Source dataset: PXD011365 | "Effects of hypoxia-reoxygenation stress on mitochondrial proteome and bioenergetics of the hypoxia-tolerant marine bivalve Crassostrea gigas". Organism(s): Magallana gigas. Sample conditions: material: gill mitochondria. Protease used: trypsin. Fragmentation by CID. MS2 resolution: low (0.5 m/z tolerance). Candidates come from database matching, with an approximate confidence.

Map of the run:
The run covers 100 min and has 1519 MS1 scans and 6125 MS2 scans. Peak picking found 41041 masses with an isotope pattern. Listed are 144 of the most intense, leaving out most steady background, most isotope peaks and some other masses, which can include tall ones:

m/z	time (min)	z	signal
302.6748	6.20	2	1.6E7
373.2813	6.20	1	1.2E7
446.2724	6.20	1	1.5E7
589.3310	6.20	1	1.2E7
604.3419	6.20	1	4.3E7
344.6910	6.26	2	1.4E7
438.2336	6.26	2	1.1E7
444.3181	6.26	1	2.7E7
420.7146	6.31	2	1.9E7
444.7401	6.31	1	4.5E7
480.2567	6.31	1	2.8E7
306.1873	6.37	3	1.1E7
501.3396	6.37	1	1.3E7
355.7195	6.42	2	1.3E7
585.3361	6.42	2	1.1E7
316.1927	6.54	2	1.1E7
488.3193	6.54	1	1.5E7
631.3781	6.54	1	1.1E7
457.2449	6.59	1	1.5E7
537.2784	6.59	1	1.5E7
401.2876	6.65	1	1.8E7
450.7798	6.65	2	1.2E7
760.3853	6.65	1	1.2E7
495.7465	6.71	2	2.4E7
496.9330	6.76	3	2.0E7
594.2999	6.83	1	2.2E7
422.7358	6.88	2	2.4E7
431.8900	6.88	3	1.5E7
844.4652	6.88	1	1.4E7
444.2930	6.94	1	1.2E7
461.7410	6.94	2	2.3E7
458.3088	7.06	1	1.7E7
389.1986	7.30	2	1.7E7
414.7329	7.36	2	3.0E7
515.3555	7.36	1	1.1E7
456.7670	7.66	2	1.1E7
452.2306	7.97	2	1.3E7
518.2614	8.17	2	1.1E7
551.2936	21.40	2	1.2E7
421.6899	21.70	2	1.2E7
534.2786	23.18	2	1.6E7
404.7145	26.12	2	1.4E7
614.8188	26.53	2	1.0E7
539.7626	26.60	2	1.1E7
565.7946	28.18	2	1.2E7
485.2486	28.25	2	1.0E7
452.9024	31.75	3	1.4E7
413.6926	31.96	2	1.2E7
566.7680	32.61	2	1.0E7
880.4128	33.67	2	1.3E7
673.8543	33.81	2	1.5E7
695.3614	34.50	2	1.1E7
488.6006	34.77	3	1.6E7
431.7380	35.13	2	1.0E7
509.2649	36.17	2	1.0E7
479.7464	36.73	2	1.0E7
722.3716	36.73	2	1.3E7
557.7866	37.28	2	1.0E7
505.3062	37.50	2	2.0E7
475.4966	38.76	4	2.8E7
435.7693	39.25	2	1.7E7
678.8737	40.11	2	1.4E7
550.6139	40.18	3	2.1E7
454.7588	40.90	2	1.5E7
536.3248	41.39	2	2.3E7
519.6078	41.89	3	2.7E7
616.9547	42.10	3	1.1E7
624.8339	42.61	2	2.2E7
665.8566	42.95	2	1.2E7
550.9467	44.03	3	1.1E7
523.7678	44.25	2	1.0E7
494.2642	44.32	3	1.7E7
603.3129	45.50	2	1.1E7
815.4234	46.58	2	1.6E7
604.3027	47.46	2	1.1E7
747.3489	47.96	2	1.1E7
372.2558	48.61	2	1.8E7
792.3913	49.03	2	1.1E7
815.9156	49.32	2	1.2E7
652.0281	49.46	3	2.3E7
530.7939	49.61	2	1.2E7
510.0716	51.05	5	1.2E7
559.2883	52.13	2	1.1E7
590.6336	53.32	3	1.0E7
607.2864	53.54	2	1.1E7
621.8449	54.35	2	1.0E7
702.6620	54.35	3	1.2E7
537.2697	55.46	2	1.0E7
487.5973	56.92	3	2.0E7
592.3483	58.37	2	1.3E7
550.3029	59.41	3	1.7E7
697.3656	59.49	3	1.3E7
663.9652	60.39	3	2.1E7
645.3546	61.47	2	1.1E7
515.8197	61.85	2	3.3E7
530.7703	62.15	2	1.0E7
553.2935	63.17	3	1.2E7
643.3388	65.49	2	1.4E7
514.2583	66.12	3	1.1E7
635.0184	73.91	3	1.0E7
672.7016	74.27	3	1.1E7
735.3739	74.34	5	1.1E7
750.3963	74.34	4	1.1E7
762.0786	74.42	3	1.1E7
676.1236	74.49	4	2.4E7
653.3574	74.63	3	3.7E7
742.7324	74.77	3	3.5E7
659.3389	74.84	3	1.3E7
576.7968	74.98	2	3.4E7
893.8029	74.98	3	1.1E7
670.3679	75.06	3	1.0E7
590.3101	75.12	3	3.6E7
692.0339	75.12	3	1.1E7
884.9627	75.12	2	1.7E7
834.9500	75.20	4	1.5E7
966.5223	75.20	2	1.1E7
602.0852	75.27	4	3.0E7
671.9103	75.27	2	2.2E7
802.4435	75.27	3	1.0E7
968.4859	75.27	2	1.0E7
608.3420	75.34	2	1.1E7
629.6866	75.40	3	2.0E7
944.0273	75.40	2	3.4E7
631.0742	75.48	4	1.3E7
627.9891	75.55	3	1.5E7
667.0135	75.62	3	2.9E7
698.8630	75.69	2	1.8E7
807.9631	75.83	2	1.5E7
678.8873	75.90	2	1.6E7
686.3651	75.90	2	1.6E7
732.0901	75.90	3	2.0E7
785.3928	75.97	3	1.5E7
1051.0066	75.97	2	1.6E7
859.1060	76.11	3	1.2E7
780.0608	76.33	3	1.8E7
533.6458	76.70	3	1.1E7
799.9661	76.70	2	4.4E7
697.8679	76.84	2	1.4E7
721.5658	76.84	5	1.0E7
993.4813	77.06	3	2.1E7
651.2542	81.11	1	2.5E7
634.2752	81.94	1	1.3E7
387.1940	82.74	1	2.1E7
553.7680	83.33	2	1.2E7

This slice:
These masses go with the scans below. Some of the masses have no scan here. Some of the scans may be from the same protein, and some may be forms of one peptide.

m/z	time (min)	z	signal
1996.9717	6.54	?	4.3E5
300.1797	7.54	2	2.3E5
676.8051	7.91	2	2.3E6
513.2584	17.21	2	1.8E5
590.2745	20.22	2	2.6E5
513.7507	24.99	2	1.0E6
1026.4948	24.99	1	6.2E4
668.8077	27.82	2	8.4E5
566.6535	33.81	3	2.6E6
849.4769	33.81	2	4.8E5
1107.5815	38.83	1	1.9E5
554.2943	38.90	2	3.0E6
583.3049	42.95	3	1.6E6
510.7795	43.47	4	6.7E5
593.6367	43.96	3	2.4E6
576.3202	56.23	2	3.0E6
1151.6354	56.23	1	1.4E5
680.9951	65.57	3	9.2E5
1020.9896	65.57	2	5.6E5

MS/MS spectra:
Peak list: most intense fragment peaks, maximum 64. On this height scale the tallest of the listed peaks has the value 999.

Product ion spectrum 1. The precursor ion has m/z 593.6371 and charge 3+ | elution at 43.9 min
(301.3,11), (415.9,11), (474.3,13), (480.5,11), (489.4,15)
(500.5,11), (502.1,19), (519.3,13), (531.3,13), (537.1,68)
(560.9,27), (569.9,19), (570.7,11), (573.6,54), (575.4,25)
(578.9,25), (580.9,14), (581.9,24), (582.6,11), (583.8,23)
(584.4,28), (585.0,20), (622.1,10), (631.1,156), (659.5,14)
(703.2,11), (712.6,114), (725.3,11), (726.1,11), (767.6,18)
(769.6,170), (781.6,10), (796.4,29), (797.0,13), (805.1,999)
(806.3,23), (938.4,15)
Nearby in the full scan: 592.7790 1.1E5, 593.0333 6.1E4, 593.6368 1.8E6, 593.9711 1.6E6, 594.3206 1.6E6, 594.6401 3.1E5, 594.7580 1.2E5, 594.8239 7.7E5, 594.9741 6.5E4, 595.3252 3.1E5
Fragment annotation:
y10++	573.6
y11++	631.1
y12++	712.6
y13++	769.6
y14++	805.1
y14+++	537.1
Ranking:
- AVANYDSVEEGEKLVR (confidence 0.90)

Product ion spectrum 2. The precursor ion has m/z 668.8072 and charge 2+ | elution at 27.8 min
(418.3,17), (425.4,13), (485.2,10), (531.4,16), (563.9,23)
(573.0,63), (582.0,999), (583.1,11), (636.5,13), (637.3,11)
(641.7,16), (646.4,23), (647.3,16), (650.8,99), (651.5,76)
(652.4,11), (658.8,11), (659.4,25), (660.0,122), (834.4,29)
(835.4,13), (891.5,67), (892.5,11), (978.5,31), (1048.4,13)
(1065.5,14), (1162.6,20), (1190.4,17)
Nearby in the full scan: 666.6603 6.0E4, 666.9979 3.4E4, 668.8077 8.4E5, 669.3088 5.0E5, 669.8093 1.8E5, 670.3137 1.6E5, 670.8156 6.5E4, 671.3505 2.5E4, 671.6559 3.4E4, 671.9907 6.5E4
Fragment annotation:
y5	531.4
y6	646.4
y8	834.4
y10	978.5
y12++	582.0
y12-H2O++	573.0
p-H2O++	660.0
y8 isotope	835.4
Ranking:
- SSPSSGGMDIEAAK (confidence 0.99)

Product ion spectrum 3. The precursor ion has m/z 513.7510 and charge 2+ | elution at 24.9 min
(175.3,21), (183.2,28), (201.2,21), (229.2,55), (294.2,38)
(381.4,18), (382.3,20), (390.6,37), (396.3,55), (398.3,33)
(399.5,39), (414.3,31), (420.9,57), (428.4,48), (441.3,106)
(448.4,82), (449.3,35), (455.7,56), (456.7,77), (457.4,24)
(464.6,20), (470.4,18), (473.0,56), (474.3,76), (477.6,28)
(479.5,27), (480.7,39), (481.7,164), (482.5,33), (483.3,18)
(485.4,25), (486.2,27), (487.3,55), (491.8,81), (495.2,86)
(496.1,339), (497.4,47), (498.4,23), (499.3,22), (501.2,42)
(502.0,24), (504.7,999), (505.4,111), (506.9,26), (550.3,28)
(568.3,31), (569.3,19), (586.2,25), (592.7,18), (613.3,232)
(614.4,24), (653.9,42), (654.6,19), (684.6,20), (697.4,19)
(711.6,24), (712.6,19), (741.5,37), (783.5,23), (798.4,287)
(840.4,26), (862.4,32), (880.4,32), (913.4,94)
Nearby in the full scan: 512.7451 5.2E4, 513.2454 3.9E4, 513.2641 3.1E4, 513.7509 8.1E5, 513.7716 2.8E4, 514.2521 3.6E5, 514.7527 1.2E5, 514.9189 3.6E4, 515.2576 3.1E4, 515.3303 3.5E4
Fragment annotation:
y2	294.2
y3	441.3
y5	613.3
y6	741.5
y7	798.4
y8	913.4
b2	229.2
b4	414.3
b8	880.4
y4-NH3	495.2
y8-H2O++	448.4
b4-H2O	396.3
b6-H2O	568.3
b8-H2O	862.4
a2	201.2
a5	487.3
p-H2O++	504.7
y5 isotope	614.4
Ranking:
- LDGQTAFM[+15.9949]K (confidence 0.99)

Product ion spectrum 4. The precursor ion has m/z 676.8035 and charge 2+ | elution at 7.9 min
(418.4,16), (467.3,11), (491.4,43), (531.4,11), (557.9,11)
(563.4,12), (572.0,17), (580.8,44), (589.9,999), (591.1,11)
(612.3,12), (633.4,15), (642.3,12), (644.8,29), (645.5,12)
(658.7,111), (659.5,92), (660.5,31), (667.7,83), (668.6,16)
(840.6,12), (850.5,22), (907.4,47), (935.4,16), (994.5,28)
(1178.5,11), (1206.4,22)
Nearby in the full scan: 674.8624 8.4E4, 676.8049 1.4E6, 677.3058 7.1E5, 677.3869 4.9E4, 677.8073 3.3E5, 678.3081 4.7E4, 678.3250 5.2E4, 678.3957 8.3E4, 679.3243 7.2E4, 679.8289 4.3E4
Compared with scan 2, the neutral mass is about 15.99 Da heavier. The peaks in common include scan 2's y5. Shifted by that mass, divided by the ion's charge: scan 2's y8 to 850.5, y10 to 994.5, y12++ to 589.9.
Fragment annotation:
y5	531.4
y8	850.5
y10	994.5
y12++	589.9
b10	935.4
b13	1206.4
y12-H2O++	580.8
p-H2O++	667.7
Ranking:
- SSPSSGGM[+15.9949]DIEAAK (confidence 0.99)

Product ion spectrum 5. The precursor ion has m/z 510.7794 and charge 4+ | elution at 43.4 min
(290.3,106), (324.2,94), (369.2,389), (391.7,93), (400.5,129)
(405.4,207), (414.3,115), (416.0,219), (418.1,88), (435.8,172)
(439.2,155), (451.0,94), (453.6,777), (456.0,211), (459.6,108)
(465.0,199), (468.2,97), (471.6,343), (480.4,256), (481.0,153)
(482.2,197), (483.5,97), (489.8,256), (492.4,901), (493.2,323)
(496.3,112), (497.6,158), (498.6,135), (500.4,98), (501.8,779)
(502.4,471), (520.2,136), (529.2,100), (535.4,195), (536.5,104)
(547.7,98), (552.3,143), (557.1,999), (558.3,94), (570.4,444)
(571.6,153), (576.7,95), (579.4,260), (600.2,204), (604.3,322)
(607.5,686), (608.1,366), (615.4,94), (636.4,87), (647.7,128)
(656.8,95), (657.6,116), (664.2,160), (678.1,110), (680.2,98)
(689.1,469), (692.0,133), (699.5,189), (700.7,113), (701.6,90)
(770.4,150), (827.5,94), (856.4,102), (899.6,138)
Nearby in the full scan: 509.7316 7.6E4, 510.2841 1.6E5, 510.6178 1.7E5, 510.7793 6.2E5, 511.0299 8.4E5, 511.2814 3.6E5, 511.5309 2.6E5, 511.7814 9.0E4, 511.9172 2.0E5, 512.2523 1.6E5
Fragment annotation:
y3	369.2
y5	579.4
y8++	492.4
y9++	557.1
y10++	607.5
y11++	689.1
y12+++	502.4
b6	664.2
b7++	414.3
b8++	465.0
b9++	529.2
Ranking:
- VLHGEQYTELYKPLPPR (confidence 0.99)

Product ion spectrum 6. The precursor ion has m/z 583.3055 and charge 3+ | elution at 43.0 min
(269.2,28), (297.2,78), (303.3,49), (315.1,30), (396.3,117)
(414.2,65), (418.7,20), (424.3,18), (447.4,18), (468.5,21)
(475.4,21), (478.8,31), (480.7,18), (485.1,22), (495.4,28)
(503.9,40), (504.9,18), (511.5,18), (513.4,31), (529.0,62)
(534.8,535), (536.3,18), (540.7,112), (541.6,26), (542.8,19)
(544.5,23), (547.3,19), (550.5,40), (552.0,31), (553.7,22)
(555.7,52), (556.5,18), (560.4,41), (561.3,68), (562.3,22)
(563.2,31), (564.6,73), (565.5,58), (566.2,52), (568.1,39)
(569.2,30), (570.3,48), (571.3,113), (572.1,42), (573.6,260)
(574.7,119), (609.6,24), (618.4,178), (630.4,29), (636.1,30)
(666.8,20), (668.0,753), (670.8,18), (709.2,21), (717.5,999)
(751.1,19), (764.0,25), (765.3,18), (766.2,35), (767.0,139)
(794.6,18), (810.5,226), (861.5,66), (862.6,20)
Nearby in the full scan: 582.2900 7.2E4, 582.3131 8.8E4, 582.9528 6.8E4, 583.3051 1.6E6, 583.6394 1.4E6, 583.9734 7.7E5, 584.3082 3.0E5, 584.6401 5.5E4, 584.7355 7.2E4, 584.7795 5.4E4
Fragment annotation:
y10++	503.9
y11++	561.3
y12++	618.4
y13++	668.0
y14++	717.5
y15++	767.0
y16++	810.5
y16+++	540.7
b5	414.2
b6	513.4
b4-H2O	297.2
b5-H2O	396.3
y16-H2O+++ or b17+++	534.8
Ranking:
- GASVVVNDLGGNFKGEGK (confidence 0.99)

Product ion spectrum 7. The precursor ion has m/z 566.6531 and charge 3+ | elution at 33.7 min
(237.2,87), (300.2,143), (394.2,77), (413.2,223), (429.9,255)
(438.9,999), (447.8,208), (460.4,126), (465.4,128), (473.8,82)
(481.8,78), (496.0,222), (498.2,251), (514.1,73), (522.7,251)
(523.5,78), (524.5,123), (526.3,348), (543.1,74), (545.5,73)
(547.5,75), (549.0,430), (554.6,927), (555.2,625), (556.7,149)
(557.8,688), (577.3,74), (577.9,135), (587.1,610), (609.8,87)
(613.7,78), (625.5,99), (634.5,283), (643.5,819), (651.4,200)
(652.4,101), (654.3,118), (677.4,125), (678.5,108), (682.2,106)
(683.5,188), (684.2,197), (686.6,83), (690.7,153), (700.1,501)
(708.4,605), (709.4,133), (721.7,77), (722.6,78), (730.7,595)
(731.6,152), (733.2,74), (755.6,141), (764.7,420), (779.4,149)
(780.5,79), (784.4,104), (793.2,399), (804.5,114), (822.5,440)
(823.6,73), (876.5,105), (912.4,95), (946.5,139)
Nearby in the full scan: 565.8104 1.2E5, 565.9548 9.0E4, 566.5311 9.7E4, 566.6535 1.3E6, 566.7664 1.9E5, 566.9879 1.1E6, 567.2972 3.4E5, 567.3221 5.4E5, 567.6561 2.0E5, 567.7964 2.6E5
Fragment annotation:
y6	651.4
y7	708.4
y8	779.4
y9	876.5
y9++	438.9
y11++	522.7
y12++	587.1
y13++	643.5
y14++	700.1
y15++	764.7
y16++	793.2
b3	300.2
b4	413.2
b5	526.3
b6	654.3
b8	822.5
b9++	460.4
b10++	496.0
b11++	524.5
b15++	733.2
y10-H2O++	465.4
y12-H2O++	577.9
y13-H2O++	634.5
b8-H2O	804.5
y6 isotope	652.4
y7 isotope	709.4
y8 isotope	780.5
b8 isotope	823.6
Ranking:
- LGELLKPAPAGSTQTSK (confidence 0.99)

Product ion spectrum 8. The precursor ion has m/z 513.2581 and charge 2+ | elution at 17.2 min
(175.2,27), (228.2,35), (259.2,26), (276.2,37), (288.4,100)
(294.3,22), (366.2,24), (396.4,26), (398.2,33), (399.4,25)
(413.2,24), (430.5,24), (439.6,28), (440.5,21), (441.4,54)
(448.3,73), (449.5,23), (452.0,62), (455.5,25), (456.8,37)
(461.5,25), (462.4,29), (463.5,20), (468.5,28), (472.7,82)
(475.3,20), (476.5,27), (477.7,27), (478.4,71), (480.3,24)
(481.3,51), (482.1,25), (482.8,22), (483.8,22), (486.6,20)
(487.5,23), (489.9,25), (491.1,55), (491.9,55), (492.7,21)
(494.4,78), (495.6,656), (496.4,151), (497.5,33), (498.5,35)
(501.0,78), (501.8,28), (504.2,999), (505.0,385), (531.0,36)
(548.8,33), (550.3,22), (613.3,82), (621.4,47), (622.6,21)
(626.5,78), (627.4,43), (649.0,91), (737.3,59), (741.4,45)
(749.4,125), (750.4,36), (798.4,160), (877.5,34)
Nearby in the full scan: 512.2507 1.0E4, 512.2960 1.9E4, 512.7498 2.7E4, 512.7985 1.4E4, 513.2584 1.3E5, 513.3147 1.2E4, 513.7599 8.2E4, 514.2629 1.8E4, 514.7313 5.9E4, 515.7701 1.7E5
Fragment annotation:
y5	613.3
y6	741.4
y7	798.4
b2	228.2
b4	413.2
y2-H2O	276.2
p-H2O++	504.2
Ranking:
- LNGQTAFM[+15.9949]K (confidence 0.60)

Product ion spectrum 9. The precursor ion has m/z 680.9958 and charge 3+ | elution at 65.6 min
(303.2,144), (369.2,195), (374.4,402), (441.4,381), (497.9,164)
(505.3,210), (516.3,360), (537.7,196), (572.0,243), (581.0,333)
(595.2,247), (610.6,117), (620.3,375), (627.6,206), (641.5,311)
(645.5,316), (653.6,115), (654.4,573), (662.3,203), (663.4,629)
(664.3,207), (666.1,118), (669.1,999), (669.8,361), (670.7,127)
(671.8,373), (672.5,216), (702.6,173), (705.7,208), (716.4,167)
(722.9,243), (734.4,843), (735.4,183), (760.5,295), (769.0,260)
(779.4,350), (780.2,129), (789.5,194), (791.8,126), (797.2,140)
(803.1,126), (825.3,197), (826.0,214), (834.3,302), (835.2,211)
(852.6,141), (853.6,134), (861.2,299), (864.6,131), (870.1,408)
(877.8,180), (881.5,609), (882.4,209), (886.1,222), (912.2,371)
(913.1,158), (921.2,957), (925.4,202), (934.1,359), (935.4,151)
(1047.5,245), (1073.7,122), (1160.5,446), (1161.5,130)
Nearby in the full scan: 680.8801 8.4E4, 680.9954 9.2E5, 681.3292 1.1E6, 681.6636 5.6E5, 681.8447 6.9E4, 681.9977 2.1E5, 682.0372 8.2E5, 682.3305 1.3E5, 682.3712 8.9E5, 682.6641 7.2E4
Fragment annotation:
y2	303.2
y3	374.4
y4	505.3
y5	620.3
y6	734.4
y7	881.5
y7++	441.4
y8++	497.9
y11++	641.5
y12++	705.7
y16++	877.8
y17++	921.2
b8	760.5
b11	1047.5
b12	1160.5
b12++	581.0
b13++	654.4
b15++	769.0
b17++	870.1
b18++	934.1
y6-H2O	716.4
b12-H2O++	572.0
b13-H2O++	645.5
b14-H2O++	702.6
b16++ or y15++	834.3
y6 isotope	735.4
y7 isotope	882.4
b12 isotope	1161.5
Ranking:
- SLSSGSLQTDALFNDMAQR (confidence 0.99)

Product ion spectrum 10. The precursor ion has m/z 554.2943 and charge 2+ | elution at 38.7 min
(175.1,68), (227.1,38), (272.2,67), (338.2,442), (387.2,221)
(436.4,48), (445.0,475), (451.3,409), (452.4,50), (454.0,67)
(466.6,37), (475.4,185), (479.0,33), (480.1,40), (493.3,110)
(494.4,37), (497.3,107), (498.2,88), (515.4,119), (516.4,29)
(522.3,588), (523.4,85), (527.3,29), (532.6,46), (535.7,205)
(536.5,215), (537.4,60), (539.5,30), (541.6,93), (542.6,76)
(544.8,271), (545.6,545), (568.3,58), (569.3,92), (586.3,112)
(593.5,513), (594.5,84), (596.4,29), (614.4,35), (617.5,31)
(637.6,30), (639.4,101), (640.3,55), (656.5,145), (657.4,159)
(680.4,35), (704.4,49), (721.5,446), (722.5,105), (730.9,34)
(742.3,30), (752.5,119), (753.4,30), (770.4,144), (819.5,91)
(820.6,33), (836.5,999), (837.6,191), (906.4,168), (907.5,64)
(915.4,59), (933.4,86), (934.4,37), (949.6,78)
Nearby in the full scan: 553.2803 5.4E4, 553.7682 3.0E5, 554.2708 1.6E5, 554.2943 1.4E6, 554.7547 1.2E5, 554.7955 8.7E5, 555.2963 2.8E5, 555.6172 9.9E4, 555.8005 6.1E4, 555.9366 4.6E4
Fragment annotation:
y1	175.1
y2	338.2
y3	451.3
y4	522.3
y5	593.5
y6	721.5
y7	836.5
y8	949.6
y8++	475.4
b3	272.2
b4	387.2
b5	515.4
b6	586.3
b7	657.4
b8	770.4
y6-NH3	704.4
y7-NH3	819.5
b5-H2O	497.3
b6-H2O	568.3
b6-NH3	569.3
b7-H2O	639.4
b8-H2O	752.5
p-H2O++	545.6
y3 isotope	452.4
b5 isotope	516.4
y4 isotope	523.4
y5 isotope	594.5
y6 isotope	722.5
y7-NH3 isotope	820.6
y7 isotope	837.6
Ranking:
- TGIDQAALYR (confidence 0.99)

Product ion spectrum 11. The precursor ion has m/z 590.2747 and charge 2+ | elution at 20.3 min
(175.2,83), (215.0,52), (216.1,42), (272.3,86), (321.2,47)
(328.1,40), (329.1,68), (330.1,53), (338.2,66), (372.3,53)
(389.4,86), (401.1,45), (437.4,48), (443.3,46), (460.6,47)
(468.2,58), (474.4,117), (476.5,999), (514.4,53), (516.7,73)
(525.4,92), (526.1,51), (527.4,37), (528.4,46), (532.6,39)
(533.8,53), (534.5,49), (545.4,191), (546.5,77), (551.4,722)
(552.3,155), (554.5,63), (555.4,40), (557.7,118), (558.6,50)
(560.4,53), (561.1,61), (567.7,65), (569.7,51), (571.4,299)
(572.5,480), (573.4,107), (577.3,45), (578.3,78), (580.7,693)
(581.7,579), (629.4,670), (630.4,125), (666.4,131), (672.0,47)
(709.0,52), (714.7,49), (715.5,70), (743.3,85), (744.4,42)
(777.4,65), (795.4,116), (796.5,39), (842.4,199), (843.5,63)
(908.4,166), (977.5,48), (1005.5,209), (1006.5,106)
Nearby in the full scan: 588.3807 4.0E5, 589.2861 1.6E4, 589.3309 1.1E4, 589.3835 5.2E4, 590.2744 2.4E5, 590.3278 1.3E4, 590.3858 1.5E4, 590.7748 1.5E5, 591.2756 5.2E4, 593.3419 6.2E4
Fragment annotation:
y1	175.2
y2	338.2
y3	437.4
y4	551.4
y5	666.4
y6	795.4
y7++	476.5
y8++	533.8
b4	514.4
b5	629.4
b6	743.3
b7	842.4
b8	1005.5
y2-NH3	321.2
y6-H2O	777.4
y6-H2O++	389.4
y4 isotope	552.3
b5 isotope	630.4
b6 isotope	744.4
y6 isotope	796.5
b7 isotope	843.5
b8 isotope	1006.5
Ranking:
- [+42.0106]-ADREDNVYR (confidence 0.99)

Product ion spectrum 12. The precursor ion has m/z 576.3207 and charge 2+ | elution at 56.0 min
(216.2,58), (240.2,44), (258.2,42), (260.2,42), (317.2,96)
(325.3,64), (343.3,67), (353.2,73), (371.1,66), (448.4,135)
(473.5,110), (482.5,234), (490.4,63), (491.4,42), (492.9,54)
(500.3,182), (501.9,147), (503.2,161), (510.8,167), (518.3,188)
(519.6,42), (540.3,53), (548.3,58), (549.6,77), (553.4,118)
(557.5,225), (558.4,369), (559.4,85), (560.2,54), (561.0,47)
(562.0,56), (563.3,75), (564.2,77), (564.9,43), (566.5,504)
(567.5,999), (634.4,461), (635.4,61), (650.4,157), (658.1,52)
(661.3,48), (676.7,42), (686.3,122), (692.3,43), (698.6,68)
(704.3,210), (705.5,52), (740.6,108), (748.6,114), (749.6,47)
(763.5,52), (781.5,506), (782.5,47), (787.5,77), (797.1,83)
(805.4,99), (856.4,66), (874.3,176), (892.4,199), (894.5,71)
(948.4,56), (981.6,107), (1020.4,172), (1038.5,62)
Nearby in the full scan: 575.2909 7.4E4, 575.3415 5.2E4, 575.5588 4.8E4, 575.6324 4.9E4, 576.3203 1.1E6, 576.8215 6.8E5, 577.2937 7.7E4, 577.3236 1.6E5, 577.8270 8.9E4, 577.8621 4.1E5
Fragment annotation:
y2	260.2
y4	448.4
y6	634.4
y7	781.5
y8	894.5
y9	981.6
y10	1038.5
b3	258.2
b4	371.1
b5	518.3
b7	704.3
b8	805.4
b9	892.4
b10	1020.4
y7-H2O	763.5
y9-H2O++	482.5
b3-H2O	240.2
b4-H2O	353.2
b5-H2O	500.3
b7-H2O	686.3
b8-H2O	787.5
b9-H2O	874.3
a4	343.3
b10++ or y10-H2O++	510.8
p-H2O++	567.5
y6 isotope	635.4
b7 isotope	705.5
y7 isotope	782.5
Ranking:
- LGSLFGETSKL (confidence 0.99)

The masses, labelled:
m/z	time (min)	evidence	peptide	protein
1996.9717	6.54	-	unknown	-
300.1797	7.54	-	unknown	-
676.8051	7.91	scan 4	SSPSSGGM[+15.9949]DIEAAK	Peroxisomal multifunctional enzyme type 2 (A0A8W8HNN7)
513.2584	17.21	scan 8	LNGQTAFM[+15.9949]K (uncertain)	Peroxisomal multifunctional enzyme type 2 (A0A8W8HNN7), if the peptide is right
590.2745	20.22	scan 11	[+42.0106]-ADREDNVYR	14-3-3 protein epsilon (K1R5F2)
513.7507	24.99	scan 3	LDGQTAFM[+15.9949]K	Peroxisomal multifunctional enzyme type 2 (A0A8W8HNN7)
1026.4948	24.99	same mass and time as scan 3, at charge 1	LDGQTAFM[+15.9949]K	Peroxisomal multifunctional enzyme type 2 (A0A8W8HNN7)
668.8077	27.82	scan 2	SSPSSGGMDIEAAK	Peroxisomal multifunctional enzyme type 2 (A0A8W8HNN7)
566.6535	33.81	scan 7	LGELLKPAPAGSTQTSK	Peroxisomal multifunctional enzyme type 2 (A0A8W8HNN7)
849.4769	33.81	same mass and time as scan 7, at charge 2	LGELLKPAPAGSTQTSK	Peroxisomal multifunctional enzyme type 2 (A0A8W8HNN7)
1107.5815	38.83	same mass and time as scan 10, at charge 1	TGIDQAALYR	Peroxisomal multifunctional enzyme type 2 (A0A8W8HNN7)
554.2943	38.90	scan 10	TGIDQAALYR	Peroxisomal multifunctional enzyme type 2 (A0A8W8HNN7)
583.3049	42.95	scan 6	GASVVVNDLGGNFKGEGK	Peroxisomal multifunctional enzyme type 2 (A0A8W8HNN7)
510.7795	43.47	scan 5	VLHGEQYTELYKPLPPR	Peroxisomal multifunctional enzyme type 2 (A0A8W8HNN7)
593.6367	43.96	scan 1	AVANYDSVEEGEKLVR	Peroxisomal multifunctional enzyme type 2 (A0A8W8HNN7)
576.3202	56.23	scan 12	LGSLFGETSKL	Peroxisomal multifunctional enzyme type 2 (A0A8W8HNN7)
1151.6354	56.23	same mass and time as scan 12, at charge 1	LGSLFGETSKL	Peroxisomal multifunctional enzyme type 2 (A0A8W8HNN7)
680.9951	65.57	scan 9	SLSSGSLQTDALFNDMAQR	Peroxisomal multifunctional enzyme type 2 (A0A8W8HNN7)
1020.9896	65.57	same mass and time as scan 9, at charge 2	SLSSGSLQTDALFNDMAQR	Peroxisomal multifunctional enzyme type 2 (A0A8W8HNN7)

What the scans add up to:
- Scans 1, 2, 3, 4, 5, 6, 7, 9, 10 and 12: 9 peptides of Peroxisomal multifunctional enzyme type 2 (A0A8W8HNN7, Magallana gigas). These scans cover residues 33-50, 69-84, 310-323, 399-415, 493-502, 610-628, 696-704, 719-735 and 846-856 of its 856 residues. Scan 8 may belong here too.